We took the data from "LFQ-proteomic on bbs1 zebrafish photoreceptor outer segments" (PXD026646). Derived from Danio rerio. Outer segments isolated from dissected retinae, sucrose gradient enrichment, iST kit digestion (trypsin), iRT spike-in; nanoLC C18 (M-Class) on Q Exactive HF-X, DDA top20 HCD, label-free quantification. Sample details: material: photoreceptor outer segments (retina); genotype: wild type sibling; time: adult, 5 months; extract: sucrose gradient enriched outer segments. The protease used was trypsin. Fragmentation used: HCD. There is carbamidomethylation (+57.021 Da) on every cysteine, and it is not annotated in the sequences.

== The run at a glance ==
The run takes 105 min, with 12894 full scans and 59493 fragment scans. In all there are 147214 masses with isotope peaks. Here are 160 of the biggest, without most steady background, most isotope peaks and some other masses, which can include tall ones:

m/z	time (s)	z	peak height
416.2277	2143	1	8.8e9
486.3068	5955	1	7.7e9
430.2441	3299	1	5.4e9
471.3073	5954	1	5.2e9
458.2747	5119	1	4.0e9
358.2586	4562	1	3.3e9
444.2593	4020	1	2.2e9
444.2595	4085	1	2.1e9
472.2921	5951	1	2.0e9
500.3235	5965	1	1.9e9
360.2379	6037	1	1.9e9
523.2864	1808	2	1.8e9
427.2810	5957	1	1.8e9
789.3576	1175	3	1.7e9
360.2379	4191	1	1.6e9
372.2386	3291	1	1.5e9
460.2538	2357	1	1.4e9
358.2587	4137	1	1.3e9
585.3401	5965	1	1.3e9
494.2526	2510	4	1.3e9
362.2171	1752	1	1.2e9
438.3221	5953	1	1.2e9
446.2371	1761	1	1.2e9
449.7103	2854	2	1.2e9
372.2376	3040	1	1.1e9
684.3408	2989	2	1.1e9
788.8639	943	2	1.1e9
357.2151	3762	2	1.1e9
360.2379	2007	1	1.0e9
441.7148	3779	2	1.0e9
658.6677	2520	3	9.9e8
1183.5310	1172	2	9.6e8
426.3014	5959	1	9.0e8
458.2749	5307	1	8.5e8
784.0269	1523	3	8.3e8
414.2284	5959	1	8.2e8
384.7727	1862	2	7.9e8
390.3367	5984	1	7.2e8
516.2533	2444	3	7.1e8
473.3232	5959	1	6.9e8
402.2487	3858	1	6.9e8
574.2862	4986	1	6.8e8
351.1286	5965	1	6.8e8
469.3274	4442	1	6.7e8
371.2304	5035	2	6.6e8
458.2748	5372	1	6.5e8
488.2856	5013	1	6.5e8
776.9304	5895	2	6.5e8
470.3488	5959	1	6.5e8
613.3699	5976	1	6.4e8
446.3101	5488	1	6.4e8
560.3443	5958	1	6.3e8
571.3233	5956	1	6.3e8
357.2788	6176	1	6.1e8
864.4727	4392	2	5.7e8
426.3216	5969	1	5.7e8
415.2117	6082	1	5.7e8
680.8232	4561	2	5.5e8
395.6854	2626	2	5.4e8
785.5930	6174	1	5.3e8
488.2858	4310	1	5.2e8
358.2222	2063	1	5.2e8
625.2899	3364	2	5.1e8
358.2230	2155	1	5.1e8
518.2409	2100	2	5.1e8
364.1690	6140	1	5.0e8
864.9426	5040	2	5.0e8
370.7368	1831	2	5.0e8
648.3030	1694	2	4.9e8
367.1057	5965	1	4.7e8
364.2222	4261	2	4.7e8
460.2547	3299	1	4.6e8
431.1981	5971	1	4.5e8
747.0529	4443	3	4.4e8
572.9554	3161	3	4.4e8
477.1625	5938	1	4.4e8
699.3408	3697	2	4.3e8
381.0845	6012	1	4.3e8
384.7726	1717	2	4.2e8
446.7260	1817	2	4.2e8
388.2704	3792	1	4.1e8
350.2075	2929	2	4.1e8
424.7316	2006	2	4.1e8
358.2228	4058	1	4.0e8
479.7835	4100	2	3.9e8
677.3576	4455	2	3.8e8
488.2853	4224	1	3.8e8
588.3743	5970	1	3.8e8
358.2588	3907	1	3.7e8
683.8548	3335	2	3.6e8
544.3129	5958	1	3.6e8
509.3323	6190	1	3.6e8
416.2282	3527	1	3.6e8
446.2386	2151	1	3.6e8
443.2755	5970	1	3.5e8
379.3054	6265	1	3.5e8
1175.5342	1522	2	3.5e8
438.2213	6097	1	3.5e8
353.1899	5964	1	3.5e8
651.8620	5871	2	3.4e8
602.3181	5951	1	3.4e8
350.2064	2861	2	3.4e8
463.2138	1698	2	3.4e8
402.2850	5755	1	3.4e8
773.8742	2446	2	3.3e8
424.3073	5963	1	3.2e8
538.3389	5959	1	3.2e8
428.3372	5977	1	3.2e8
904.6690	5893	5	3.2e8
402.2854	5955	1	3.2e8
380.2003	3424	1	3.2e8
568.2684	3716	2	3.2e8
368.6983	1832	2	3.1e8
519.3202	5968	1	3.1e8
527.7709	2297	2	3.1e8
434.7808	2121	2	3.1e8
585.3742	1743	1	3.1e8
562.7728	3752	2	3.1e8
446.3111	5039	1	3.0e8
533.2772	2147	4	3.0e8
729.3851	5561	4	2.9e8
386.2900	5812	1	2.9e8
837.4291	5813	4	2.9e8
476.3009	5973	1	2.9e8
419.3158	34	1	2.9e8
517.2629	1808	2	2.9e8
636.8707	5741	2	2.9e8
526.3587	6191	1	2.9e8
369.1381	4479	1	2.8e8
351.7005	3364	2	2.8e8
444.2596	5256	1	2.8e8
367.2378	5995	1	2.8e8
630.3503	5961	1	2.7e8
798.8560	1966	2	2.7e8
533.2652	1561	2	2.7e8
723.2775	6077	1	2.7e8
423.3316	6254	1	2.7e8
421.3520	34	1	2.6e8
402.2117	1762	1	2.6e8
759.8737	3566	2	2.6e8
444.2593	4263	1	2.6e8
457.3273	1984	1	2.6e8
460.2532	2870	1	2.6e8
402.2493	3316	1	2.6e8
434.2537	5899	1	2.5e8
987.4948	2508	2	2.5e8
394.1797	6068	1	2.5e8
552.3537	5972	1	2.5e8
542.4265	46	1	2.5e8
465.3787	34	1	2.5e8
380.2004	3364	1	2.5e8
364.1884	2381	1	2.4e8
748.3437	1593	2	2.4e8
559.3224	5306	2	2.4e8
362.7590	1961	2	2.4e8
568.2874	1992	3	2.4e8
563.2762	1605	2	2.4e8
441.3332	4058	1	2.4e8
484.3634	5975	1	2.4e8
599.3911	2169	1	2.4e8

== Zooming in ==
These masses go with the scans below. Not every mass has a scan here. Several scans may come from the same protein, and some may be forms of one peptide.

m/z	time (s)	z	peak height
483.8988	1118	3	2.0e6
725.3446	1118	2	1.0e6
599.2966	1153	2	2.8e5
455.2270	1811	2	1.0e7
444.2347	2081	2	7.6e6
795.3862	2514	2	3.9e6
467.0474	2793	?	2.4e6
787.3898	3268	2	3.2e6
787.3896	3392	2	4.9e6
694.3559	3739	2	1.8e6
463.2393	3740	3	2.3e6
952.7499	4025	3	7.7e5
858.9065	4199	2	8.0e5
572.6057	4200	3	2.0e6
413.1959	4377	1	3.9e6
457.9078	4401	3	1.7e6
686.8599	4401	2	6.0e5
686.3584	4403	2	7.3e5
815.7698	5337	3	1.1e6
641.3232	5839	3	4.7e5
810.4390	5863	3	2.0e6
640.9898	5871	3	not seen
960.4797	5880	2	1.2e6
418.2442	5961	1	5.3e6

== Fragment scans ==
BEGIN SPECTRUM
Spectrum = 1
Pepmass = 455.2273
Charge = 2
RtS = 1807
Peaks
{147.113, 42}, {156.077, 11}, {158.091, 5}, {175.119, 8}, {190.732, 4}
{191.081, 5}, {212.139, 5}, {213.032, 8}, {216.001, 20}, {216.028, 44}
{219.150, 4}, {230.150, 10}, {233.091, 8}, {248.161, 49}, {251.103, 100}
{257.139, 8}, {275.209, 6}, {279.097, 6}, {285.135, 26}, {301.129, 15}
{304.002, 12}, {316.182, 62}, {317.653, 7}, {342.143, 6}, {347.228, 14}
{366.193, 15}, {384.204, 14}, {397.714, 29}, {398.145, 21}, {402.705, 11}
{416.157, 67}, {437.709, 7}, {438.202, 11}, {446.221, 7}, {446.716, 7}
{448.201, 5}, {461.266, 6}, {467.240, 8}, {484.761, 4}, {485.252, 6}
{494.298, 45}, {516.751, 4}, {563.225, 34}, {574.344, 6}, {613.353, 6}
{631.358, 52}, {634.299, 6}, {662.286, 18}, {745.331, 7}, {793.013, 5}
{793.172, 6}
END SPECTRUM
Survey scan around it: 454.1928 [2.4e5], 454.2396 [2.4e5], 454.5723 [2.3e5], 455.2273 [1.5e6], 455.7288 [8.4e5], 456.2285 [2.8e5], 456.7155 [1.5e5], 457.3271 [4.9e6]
Peaks accounted for: y1 147.113, y2 248.161, y3 347.228, y4 494.298, y5 631.358, y5(2+) 316.182, y6(2+) 397.714, b2 279.097, b3 416.157, b4 563.225, y2-H2O 230.150, y5-H2O 613.353, b3-H2O 398.145, b6-H2O 745.331, a2 251.103, parent-H2O(2+) 446.221, parent-NH3(2+) 446.716, int(HF-CO) 257.139, int(HF) 285.135, int(YH) 301.129, int(HFV) 384.204, int(YHF) 448.201, int(HFVT) 485.252
Top hit: DYHFVTK
Match confidence: 99%
Close rivals: nothing close
Source protein: Guanylate kinase (guk1b, A0AB32U008)

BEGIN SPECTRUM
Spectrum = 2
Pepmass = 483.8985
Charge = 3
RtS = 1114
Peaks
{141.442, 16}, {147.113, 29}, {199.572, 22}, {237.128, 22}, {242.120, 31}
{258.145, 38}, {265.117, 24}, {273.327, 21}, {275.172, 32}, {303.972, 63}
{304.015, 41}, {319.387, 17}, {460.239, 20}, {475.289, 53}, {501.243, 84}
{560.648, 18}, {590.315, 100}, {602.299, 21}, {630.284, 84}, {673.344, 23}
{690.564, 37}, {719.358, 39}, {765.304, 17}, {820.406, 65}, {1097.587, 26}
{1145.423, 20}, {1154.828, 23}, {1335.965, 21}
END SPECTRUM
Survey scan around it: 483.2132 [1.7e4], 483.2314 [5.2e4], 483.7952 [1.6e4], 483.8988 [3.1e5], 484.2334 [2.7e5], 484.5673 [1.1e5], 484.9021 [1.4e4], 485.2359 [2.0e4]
Peaks accounted for: y1 147.113, y2 275.172, y4 475.289, y5 590.315, y6 719.358, y7 820.406, b4 501.243, b5 630.284, y2-NH3 258.145, b4-H2O(2+) 242.120
Top hit: DRQTETEDSLQK
Match confidence: 99%
Close rivals: nothing close
Source protein: Guanylate kinase (guk1b, A0AB32U008)

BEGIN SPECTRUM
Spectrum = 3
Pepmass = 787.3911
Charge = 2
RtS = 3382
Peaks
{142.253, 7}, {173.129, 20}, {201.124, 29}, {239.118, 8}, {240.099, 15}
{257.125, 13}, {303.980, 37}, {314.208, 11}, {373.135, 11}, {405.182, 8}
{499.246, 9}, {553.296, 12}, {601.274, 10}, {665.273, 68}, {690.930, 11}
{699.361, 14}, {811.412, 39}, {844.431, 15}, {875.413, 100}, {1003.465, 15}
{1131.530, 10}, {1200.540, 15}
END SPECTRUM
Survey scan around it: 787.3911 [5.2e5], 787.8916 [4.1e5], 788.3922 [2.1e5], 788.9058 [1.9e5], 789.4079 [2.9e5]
Peaks accounted for: y5 665.273, y7 875.413, y8 1003.465, y9 1131.530, b2 201.124, b3 314.208, b6 699.361, y5-CH4SO 601.274, y7-CH4SO 811.412, b5-H2O 553.296, a2 173.129, int(QQ) 257.125
Top hit: TVLEQQPIPMM[Oxidation]DR
Match confidence: 60%
Close rivals: TVLEQQPIPM[Oxidation]MDR (prob. 35%)
The site of the modification is ambiguous.
Source protein: Phosphodiesterase (pde6a, Q800E7)

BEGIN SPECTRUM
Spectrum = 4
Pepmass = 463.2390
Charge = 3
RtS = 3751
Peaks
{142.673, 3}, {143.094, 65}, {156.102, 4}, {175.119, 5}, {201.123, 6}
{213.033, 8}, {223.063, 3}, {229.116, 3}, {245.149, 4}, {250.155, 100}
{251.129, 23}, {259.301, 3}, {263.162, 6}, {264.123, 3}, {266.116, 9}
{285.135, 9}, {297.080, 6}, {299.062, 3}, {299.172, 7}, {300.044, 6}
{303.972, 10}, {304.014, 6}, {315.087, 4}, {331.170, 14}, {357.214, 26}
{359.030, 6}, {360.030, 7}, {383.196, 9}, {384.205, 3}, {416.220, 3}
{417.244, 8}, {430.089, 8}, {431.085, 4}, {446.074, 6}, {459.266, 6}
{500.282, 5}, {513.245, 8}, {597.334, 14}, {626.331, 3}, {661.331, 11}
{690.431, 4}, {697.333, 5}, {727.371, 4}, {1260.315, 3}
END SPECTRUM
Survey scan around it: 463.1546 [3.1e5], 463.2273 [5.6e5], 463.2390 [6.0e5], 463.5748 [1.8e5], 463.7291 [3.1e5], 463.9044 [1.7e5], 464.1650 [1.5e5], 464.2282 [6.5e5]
Peaks accounted for: y1 175.119, y3 417.244, y5 661.331, y5(2+) 331.170, b2 285.135, b3 384.205, b4 513.245, b5 626.331, b6 727.371, y4-CH4SO 500.282, y5-CH4SO 597.334, y5-CH4SO(2+) 299.172
Top hit: FHVEITPM[Oxidation]LER
Match confidence: 90%
Close rivals: nothing close
Source protein: Phosphodiesterase (pde6a, Q800E7)

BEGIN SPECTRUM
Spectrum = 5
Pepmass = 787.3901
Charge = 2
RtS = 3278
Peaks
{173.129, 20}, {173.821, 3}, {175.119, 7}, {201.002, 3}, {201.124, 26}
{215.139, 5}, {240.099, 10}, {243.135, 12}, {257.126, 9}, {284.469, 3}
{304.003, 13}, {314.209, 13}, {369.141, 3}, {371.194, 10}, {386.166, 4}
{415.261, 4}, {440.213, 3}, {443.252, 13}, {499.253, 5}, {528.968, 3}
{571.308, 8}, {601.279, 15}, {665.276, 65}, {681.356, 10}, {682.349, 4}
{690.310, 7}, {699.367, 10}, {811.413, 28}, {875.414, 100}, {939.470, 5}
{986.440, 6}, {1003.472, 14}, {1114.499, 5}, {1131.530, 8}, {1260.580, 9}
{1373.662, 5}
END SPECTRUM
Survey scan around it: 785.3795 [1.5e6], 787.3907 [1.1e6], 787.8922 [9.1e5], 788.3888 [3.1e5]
Peaks accounted for: y1 175.119, y5 665.276, y7 875.414, y8 1003.472, y9 1131.530, y10 1260.580, y11 1373.662, b2 201.124, b3 314.209, b4 443.252, b5 571.308, b6 699.367, y5-CH4SO 601.279, y7-CH4SO 811.413, y8-CH4SO 939.470, y8-NH3 986.440, y9-NH3 1114.499, b6-H2O 681.356, b6-NH3 682.349, a2 173.129, int(LE-CO) 215.139, int(LE) 243.135, int(QQ) 257.126, int(LEQ) 371.194, int(EQQ) 386.166, int(LEQQ) 499.253
Top hit: TVLEQQPIPMM[Oxidation]DR
Match confidence: 55%
Close rivals: TVLEQQPIPM[Oxidation]MDR (prob. 45%)
The site of the modification is ambiguous.
Source protein: Phosphodiesterase (pde6a, Q800E7)

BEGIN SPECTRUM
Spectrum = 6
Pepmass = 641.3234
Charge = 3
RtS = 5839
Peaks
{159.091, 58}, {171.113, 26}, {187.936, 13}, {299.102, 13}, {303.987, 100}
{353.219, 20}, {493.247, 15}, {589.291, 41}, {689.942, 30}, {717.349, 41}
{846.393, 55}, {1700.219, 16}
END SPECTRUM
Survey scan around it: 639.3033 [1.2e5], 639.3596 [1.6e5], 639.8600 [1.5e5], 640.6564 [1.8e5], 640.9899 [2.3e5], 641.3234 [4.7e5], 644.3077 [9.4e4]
Peaks accounted for: y5 589.291, y6 717.349, y7 846.393, b2 171.113, b4-H2O 353.219, W immonium 159.091
Top hit: VALSVAAEFWEQGDLER at M+2
Match confidence: 90%
Close rivals: nothing close
Source protein: Phosphodiesterase (pde6a, Q800E7)

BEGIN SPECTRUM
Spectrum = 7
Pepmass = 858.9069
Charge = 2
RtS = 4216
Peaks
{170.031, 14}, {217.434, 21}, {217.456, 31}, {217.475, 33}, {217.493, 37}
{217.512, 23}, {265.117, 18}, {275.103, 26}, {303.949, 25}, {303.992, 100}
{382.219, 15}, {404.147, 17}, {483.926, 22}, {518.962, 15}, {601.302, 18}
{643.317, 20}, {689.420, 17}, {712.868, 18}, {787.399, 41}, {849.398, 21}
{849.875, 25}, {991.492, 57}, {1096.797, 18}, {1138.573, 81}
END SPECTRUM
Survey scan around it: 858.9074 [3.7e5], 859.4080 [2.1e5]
Peaks accounted for: y5 601.302, y7 787.399, y9 991.492, y10 1138.573, b2-H2O 275.103, b3-H2O 404.147, a2 265.117, parent-H2O(2+) 849.398, parent-NH3(2+) 849.875
Top hit: EYEGVFGFSVSHTTR at M+1
Match confidence: 90%
Close rivals: nothing close
Source protein: Guanylate kinase (guk1b, A0AB32U008)

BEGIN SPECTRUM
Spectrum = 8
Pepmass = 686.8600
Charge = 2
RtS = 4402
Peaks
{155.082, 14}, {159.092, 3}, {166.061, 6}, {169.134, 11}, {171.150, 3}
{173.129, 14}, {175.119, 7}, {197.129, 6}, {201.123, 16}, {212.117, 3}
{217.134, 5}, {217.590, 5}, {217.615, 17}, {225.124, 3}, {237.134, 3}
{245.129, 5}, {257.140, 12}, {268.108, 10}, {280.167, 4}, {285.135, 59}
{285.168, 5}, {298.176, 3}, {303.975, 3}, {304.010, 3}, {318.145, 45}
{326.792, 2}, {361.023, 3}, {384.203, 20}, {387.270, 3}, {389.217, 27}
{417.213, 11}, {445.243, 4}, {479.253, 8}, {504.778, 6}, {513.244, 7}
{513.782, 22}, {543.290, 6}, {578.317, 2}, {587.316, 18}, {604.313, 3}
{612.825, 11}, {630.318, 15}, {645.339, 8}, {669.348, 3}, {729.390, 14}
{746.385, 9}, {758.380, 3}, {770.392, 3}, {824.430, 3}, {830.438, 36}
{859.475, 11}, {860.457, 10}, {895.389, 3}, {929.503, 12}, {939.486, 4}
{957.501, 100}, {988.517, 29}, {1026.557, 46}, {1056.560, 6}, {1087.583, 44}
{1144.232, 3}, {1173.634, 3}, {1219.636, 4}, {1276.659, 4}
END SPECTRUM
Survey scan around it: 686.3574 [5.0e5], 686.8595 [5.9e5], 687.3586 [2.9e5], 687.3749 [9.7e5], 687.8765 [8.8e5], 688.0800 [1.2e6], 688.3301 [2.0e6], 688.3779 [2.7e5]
Peaks accounted for: y1 175.119, y5 645.339, y6 746.385, y7 859.475, y8 988.517, y9 1087.583, y10(2+) 612.825, b2 285.135, b3 384.203, b4 513.244, b7 824.430, y10-NH3(2+) 604.313, a2 257.140
Top hit: FHVEITPMLER at M+1
Match confidence: 99%
Close rivals: nothing close
Source protein: Phosphodiesterase (pde6a, Q800E7)

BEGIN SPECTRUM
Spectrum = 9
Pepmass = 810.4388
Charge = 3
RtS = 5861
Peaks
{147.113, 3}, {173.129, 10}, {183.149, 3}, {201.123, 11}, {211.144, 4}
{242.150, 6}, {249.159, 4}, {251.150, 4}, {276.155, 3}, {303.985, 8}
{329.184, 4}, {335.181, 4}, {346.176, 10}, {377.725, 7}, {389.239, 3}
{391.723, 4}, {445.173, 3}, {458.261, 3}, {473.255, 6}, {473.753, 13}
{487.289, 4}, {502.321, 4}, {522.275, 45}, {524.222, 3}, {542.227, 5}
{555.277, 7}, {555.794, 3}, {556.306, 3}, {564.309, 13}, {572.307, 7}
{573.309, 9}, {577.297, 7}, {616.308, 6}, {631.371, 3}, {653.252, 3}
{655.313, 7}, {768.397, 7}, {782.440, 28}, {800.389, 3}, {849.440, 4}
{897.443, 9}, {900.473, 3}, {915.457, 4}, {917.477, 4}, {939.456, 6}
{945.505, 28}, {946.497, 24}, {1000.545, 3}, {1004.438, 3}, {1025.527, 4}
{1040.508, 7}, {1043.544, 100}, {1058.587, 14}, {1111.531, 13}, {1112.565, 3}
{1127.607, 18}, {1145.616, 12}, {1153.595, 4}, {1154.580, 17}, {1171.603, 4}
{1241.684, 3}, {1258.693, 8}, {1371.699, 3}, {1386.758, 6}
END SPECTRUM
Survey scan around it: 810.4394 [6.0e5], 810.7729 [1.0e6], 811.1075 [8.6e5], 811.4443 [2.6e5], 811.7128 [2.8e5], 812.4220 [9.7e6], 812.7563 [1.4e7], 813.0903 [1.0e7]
Peaks accounted for: y1 147.113, y2 276.155, y3 389.239, y4 502.321, y5 631.371, y7 849.440, y8 946.497, y8(2+) 473.753, y9 1043.544, y9(2+) 522.275, y10 1171.603, y12 1371.699, b4 458.261, b5 572.307, b6(2+) 335.181, b7 782.440, b7(2+) 391.723, b8 945.505, b8(2+) 473.255, b9 1058.587, b10 1145.616, b10(2+) 573.309, b11 1258.693, b12 1386.758, y9-H2O 1025.527, y10-H2O 1153.595, y10-NH3 1154.580, y10-H2O(2+) 577.297, b5-NH3 555.277, b10-H2O 1127.607, b10-H2O(2+) 564.309, b11-NH3 1241.684, int(IS-CO) 173.129, int(PI-CO) 183.149, int(IS) 201.123, int(PI) 211.144, int(IQ) 242.150, int(SIQ) 329.184, int(PSME) 445.173, int(PIYI) 487.289, int(PPSME) 542.227, int(PPSMEI) 655.313
Top hit: KTDLNPIYISIQPPSMEILEK
Match confidence: 99%
Close rivals: nothing close
Source protein: Guanylate kinase (guk1b, A0AB32U008)
Probably co-isolated: VSCLGVTDDGM[Oxidation]AVATGSWDSFLK (3+), giving b6 616.308, y8 939.456, b10 1004.438, y9 1040.508

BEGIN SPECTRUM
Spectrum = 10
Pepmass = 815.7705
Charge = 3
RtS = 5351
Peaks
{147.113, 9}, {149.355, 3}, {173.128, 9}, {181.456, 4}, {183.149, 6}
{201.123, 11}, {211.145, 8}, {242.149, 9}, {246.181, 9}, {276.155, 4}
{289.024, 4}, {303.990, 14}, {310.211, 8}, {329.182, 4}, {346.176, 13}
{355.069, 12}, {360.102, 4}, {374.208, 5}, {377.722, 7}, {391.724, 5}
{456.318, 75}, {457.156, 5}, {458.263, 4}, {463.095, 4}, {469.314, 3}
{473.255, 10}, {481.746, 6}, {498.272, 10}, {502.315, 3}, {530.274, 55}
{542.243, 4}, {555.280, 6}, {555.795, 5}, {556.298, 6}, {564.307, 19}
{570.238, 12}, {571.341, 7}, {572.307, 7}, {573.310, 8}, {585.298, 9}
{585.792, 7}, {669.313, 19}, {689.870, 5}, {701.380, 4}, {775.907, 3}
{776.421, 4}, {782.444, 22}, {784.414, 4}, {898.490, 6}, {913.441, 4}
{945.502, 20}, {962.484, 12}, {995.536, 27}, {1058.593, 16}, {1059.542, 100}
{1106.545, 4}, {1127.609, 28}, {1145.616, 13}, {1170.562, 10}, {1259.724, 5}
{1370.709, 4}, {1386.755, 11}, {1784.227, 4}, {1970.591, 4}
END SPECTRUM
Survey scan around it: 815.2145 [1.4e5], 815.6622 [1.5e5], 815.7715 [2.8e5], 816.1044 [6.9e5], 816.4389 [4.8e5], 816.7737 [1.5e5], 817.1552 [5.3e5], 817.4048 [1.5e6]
Relative to scan 9, this peptide measures about 16.00 Da heavier. Shared peaks include that scan's b8(2+), b9, b10, b10(2+), b12, y1, y2 and y4. Moved by the same mass, divided by the ion's charge: that scan's y8 to 962.484, y8(2+) to 481.746, y9 to 1059.542, y9(2+) to 530.274.
Peaks accounted for: y1 147.113, y2 276.155, y4 502.315, y8 962.484, y8(2+) 481.746, y9 1059.542, y9(2+) 530.274, b4 458.263, b5 572.307, b7 782.444, b7(2+) 391.724, b8 945.502, b8(2+) 473.255, b9 1058.593, b10 1145.616, b10(2+) 573.310, b12 1386.755, y8-CH4SO 898.490, y9-CH4SO 995.536, y9-CH4SO(2+) 498.272, y10-NH3 1170.562, y10-H2O(2+) 585.298, y10-NH3(2+) 585.792, b5-NH3 555.280, b10-H2O 1127.609, b10-H2O(2+) 564.307, int(IS-CO) 173.128, int(PI-CO) 183.149, int(IS) 201.123, int(PI) 211.145, int(IQ) 242.149, int(SIQ) 329.182, int(PIY) 374.208
Top hit: KTDLNPIYISIQPPSM[Oxidation]EILEK
Match confidence: 99%
Close rivals: nothing close
Source protein: Guanylate kinase (guk1b, A0AB32U008)

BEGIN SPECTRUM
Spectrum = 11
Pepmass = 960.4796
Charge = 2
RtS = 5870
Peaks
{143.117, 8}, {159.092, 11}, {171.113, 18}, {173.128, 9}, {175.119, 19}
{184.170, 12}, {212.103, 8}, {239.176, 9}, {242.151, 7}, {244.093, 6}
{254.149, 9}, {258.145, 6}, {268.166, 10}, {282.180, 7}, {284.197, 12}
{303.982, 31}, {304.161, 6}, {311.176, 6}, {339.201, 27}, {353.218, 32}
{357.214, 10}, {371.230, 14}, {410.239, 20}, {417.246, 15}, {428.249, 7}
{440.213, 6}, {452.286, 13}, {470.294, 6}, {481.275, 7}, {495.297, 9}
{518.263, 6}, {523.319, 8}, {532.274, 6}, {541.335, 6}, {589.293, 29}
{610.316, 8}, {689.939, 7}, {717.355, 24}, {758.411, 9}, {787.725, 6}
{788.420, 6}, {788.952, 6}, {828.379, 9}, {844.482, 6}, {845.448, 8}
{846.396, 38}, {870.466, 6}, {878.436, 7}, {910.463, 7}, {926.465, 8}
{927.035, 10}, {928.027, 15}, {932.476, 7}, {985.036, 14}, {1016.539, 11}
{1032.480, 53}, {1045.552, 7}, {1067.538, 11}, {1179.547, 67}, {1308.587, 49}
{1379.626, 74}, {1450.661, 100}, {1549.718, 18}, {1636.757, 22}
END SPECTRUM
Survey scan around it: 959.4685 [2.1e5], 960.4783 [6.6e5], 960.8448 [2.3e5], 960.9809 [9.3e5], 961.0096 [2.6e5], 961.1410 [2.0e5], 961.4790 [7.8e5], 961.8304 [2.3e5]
Peaks accounted for: y1 175.119, y2 304.161, y3 417.246, y4 532.274, y5 589.293, y6 717.355, y7 846.396, y8 1032.480, y9 1179.547, y10 1308.587, y11 1379.626, y12 1450.661, y13 1549.718, y14 1636.757, b2 171.113, b3 284.197, b4 371.230, b5 470.294, b6 541.335, y7-H2O 828.379, b4-H2O 353.218, b5-H2O 452.286, b6-H2O 523.319, b9-H2O 870.466, a2 143.117, int(VAA) 242.151, int(SVA) 258.145, W immonium 159.092
Top hit: VALSVAAEFWEQGDLER
Match confidence: 99%
Close rivals: nothing close
Source protein: Phosphodiesterase (pde6a, Q800E7)

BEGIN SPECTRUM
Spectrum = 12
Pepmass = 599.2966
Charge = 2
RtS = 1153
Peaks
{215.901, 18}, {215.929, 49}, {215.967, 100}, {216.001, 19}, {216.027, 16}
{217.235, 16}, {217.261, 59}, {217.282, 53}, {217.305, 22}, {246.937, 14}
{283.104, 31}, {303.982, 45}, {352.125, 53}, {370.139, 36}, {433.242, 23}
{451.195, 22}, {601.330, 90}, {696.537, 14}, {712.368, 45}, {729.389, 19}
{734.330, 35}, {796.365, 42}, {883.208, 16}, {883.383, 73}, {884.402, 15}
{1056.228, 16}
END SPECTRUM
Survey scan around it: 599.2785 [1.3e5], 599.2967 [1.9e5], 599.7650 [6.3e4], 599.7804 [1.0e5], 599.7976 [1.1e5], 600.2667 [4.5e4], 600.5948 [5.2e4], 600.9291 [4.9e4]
Peaks accounted for: y4 433.242, y6 601.330, y7 729.389, b3 283.104, b4 370.139, y7-NH3 712.368, b4-H2O 352.125, b5-H2O 451.195
Top hit: [Gln->pyro-Glu]-QGNSVQPAAQSK
Match confidence: 90%
Close rivals: nothing close
Source protein: Phosphodiesterase (pde6a, Q800E7)

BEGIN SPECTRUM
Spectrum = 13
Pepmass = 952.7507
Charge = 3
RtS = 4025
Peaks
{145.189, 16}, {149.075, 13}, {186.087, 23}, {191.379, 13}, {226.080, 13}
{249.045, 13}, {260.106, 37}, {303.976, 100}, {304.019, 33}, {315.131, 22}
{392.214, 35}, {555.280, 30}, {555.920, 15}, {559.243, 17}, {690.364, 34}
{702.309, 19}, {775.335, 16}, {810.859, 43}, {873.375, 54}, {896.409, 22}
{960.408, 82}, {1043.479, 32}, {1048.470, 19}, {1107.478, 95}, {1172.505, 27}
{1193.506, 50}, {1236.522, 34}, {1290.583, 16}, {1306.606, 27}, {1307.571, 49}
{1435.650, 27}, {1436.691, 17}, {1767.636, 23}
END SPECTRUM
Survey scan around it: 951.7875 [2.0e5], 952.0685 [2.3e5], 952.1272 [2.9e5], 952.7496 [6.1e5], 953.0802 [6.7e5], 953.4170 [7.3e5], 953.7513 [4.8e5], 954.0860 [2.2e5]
Peaks accounted for: y4 392.214, y5 555.280, y6 702.309, y8 873.375, y9 960.408, y10 1107.478, y11 1236.522, y12 1307.571, b2 260.106, b10 1193.506, b11 1306.606, b12 1435.650, b13(2+) 775.335, b14(2+) 810.859, y9-CH4SO 896.409, y10-CH4SO 1043.479, y23-NH3(2+) 1290.583, int(NA) 186.087, int(QEG) 315.131
Top hit: MQEGIDKDEFIENAEFSGNM[Oxidation]YGTSK
Match confidence: 99%
Close rivals: nothing close
Source protein: Guanylate kinase (guk1b, A0AB32U008)

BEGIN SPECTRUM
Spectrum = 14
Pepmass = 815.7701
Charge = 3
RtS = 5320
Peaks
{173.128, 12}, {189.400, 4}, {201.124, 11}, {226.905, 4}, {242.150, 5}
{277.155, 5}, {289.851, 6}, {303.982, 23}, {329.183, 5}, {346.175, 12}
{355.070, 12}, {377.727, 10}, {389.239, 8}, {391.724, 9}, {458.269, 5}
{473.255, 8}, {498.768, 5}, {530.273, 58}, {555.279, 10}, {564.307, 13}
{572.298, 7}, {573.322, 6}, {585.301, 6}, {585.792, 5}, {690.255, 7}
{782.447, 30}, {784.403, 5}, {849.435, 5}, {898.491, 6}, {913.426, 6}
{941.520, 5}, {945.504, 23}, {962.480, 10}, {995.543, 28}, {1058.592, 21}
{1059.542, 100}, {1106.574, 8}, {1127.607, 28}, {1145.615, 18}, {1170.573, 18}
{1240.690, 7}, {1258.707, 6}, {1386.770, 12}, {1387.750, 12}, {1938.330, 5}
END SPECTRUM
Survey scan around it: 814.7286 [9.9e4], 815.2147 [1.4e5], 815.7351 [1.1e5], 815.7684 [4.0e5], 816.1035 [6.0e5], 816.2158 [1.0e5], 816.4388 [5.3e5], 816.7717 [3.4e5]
The same precursor as scan 10. Recurring here: that scan's b8(2+), b9, b10, b10(2+), b12, y8, y9 and y9(2+).
Peaks accounted for: y3 389.239, y8 962.480, y9 1059.542, y9(2+) 530.273, b4 458.269, b5 572.298, b7 782.447, b7(2+) 391.724, b8 945.504, b8(2+) 473.255, b9 1058.592, b10 1145.615, b10(2+) 573.322, b11 1258.707, b12 1386.770, y8-CH4SO 898.491, y9-CH4SO 995.543, y10-NH3 1170.573, y10-H2O(2+) 585.301, y10-NH3(2+) 585.792, b5-NH3 555.279, b10-H2O 1127.607, b10-H2O(2+) 564.307, b11-H2O 1240.690, int(IS-CO) 173.128, int(IS) 201.124, int(IQ) 242.150, int(IY) 277.155, int(SIQ) 329.183
Top hit: KTDLNPIYISIQPPSM[Oxidation]EILEK
Match confidence: 99%
Close rivals: nothing close
Source protein: Guanylate kinase (guk1b, A0AB32U008)

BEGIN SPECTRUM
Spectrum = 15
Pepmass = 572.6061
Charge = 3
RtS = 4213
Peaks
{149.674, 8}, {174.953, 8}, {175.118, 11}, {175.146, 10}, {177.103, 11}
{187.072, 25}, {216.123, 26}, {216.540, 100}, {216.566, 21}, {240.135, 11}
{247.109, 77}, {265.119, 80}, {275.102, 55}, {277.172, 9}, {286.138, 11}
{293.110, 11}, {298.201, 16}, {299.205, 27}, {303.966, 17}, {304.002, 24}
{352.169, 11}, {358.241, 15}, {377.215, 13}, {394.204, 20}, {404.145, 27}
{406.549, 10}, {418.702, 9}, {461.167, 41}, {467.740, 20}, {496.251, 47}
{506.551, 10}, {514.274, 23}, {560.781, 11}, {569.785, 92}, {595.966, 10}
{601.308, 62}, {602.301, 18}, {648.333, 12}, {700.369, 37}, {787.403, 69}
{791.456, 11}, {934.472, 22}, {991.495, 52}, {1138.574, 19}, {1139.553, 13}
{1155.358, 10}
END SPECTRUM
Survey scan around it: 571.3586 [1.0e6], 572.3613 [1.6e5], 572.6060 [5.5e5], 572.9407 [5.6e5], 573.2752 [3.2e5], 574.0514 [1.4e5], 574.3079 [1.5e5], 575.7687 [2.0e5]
Peaks accounted for: y1 175.118, y3 377.215, y4 514.274, y5 601.308, y6 700.369, y7 787.403, y7(2+) 394.204, y8 934.472, y8(2+) 467.740, y9 991.495, y9(2+) 496.251, y10 1138.574, y10(2+) 569.785, b2 293.110, y10-H2O(2+) 560.781, b2-H2O 275.102, b3-H2O 404.145, b4-H2O 461.167, a2 265.119, int(EG) 187.072, int(EGV) 286.138
Top hit: EYEGVFGFSVSHTTR
Match confidence: 99%
Close rivals: nothing close
Source protein: Guanylate kinase (guk1b, A0AB32U008)

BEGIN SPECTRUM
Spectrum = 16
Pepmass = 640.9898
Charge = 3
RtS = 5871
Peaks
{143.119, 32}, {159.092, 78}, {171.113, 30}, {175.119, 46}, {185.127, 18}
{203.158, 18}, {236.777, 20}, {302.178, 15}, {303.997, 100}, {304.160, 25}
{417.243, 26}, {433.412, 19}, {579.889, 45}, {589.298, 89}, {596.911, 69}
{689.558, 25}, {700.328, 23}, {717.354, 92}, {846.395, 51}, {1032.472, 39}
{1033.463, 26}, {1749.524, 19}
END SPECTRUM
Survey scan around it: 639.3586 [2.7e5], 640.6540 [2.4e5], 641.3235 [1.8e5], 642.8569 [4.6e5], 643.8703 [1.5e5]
Peaks accounted for: y1 175.119, y2 304.160, y3 417.243, y5 589.298, y6 717.354, y7 846.395, y8 1032.472, b2 171.113, y6-NH3 700.328, a2 143.119, int(AL) 185.127, W immonium 159.092
Top hit: VALSVAAEFWEQGDLER at M+1
Match confidence: 99%
Close rivals: nothing close
Source protein: Phosphodiesterase (pde6a, Q800E7)

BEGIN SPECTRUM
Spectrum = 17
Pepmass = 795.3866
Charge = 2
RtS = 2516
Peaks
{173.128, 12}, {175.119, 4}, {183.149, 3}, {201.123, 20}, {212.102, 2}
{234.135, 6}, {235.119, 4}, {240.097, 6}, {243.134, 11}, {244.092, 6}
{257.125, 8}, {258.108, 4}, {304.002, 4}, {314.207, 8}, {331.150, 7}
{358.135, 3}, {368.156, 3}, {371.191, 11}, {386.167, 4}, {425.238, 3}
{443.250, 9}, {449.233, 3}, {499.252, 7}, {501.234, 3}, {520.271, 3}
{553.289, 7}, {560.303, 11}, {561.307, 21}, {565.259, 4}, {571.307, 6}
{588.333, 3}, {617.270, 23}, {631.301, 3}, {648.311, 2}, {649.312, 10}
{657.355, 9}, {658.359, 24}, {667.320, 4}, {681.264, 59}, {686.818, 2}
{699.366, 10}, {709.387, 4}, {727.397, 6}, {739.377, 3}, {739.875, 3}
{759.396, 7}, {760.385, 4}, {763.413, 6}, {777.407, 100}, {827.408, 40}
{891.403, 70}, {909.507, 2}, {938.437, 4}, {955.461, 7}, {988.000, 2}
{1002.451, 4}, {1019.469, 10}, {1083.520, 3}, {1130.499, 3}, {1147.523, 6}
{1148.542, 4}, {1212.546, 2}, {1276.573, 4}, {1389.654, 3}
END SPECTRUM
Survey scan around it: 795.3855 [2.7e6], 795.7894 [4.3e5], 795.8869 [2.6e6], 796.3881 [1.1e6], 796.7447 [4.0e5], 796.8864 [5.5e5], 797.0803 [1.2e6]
Peaks accounted for: y1 175.119, y5 681.264, y7 891.403, y8 1019.469, y9 1147.523, y10 1276.573, y11 1389.654, b2 201.123, b3 314.207, b4 443.250, b5 571.307, b6 699.366, b8 909.507, y5-CH4SO 617.270, y7-CH4SO 827.408, y8-CH4SO 955.461, y8-NH3 1002.451, y8-H2O(2+) 501.234, y9-CH4SO 1083.520, y9-NH3 1130.499, y9-H2O(2+) 565.259, y11-NH3(2+) 686.818, b4-H2O 425.238, a2 173.128, int(EQQ-H2O) 368.156, int(LEQ) 371.191, int(EQQ) 386.167, int(LEQQ) 499.252
Top hit: TVLEQQPIPM[Oxidation]M[Oxidation]DR
Match confidence: 99%
Close rivals: nothing close
Source protein: Phosphodiesterase (pde6a, Q800E7)

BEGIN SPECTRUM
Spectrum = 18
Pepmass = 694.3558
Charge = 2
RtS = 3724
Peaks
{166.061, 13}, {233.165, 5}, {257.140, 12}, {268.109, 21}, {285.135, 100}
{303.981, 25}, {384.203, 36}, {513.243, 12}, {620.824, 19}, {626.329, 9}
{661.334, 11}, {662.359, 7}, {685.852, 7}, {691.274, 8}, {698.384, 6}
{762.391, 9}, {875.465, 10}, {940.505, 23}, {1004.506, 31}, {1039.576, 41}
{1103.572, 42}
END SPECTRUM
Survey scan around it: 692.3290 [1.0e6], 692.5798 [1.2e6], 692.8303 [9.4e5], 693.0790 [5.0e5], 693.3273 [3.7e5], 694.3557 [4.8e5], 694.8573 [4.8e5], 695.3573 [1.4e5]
The same neutral mass as scan 4, at another charge and at about the same time. Shared peaks include that scan's b2, b3, b4, b5 and y5.
Peaks accounted for: y5 661.334, y6 762.391, y7 875.465, y8 1004.506, y9 1103.572, y10(2+) 620.824, b2 285.135, b3 384.203, b4 513.243, b5 626.329, y6-CH4SO 698.384, y8-CH4SO 940.505, y9-CH4SO 1039.576, a2 257.140, parent-CH4SO(2+) 662.359
Top hit: FHVEITPM[Oxidation]LER
Match confidence: 99%
Close rivals: nothing close
Source protein: Phosphodiesterase (pde6a, Q800E7)

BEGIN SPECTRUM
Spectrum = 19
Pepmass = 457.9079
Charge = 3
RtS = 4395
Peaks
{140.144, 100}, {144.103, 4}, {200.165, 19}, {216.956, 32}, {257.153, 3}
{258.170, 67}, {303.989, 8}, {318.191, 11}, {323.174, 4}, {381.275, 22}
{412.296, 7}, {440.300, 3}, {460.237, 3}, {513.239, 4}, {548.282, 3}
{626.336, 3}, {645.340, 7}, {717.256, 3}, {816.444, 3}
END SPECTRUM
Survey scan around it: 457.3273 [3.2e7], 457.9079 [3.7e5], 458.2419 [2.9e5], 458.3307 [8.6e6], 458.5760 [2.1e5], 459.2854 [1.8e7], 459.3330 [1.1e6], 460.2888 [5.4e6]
Against scan 4, the neutral mass is about 15.99 Da lighter. Recurring here: that scan's b4 and b5. Moved by the same mass, divided by the ion's charge: that scan's y5 to 645.340, y5(2+) to 323.174.
Peaks accounted for: y4 548.282, y5 645.340, y5(2+) 323.174, b4 513.239, b5 626.336
Top hit: FHVEITPMLER
Match confidence: 90%
Close rivals: nothing close
Source protein: Phosphodiesterase (pde6a, Q800E7)

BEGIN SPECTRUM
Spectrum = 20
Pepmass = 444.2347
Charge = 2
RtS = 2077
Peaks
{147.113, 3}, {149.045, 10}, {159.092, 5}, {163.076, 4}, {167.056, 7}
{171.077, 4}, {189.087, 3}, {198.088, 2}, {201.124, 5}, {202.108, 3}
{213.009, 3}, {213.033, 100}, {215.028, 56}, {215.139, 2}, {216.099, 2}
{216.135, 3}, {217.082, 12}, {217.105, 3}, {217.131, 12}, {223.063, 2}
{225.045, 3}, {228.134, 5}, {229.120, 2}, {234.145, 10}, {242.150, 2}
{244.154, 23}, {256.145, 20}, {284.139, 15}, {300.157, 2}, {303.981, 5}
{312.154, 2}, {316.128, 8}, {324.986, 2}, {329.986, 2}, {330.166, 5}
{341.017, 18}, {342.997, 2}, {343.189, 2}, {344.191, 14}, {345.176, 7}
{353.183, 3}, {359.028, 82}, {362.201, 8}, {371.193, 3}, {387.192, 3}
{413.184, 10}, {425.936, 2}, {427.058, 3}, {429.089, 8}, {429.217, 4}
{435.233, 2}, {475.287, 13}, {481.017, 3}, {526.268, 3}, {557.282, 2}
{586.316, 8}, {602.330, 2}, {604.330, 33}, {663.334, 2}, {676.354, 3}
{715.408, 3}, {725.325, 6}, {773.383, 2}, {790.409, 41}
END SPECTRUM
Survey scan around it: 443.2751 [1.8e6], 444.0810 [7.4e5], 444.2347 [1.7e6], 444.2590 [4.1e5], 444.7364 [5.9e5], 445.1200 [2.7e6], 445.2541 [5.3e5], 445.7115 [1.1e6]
Peaks accounted for: y1 147.113, y2 234.145, y3 362.201, y4 475.287, y5 604.330, y6 790.409, b2 284.139, b3 413.184, b4 526.268, y2-H2O 216.135, y3-H2O 344.191, y3-NH3 345.176, y5-H2O 586.316, y6-NH3 773.383, y6-NH3(2+) 387.192, a2 256.145, parent-H2O(2+) 435.233, int(EIQ-H2O) 353.183, int(EIQ) 371.193, W immonium 159.092
Top hit: PWEIQSK
Match confidence: 99%
Close rivals: nothing close
Source protein: Phosphodiesterase (pde6a, Q800E7)

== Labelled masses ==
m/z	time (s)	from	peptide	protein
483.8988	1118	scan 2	DRQTETEDSLQK	guk1b
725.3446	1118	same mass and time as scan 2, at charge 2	DRQTETEDSLQK	guk1b
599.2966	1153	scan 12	[Gln->pyro-Glu]-QGNSVQPAAQSK	pde6a
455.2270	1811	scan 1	DYHFVTK	guk1b
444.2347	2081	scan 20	PWEIQSK	pde6a
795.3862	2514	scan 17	TVLEQQPIPM[Oxidation]M[Oxidation]DR	pde6a
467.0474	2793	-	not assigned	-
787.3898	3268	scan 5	TVLEQQPIPMM[Oxidation]DR (site uncertain)	pde6a
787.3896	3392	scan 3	TVLEQQPIPMM[Oxidation]DR (site uncertain)	pde6a
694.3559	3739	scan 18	FHVEITPM[Oxidation]LER	pde6a
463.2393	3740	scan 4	FHVEITPM[Oxidation]LER	pde6a
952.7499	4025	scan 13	MQEGIDKDEFIENAEFSGNM[Oxidation]YGTSK	guk1b
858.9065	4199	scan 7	EYEGVFGFSVSHTTR at M+1	guk1b
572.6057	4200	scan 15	EYEGVFGFSVSHTTR	guk1b
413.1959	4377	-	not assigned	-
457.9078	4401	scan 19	FHVEITPMLER	pde6a
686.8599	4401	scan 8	FHVEITPMLER at M+1	pde6a
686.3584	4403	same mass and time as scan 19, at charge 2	FHVEITPMLER	pde6a
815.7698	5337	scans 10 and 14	KTDLNPIYISIQPPSM[Oxidation]EILEK	guk1b
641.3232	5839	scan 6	VALSVAAEFWEQGDLER at M+2	pde6a
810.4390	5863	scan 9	KTDLNPIYISIQPPSMEILEK	guk1b
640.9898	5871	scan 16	VALSVAAEFWEQGDLER at M+1	pde6a
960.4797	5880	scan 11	VALSVAAEFWEQGDLER	pde6a
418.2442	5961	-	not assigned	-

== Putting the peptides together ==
- Scans 1, 2, 7, 9, 10, 13, 14 and 15: 5 peptides of Guanylate kinase (guk1b, A0AB32U008). These scans cover residues 27-41, 78-84, 87-111, 138-158 and 162-173 of its 223 residues.
- Scans 3, 4, 5, 6, 8, 11, 12, 16, 17, 18, 19 and 20: 5 peptides of Phosphodiesterase (pde6a, Q800E7). These scans cover residues 728-764, 792-802 and 842-853 of its 858 residues.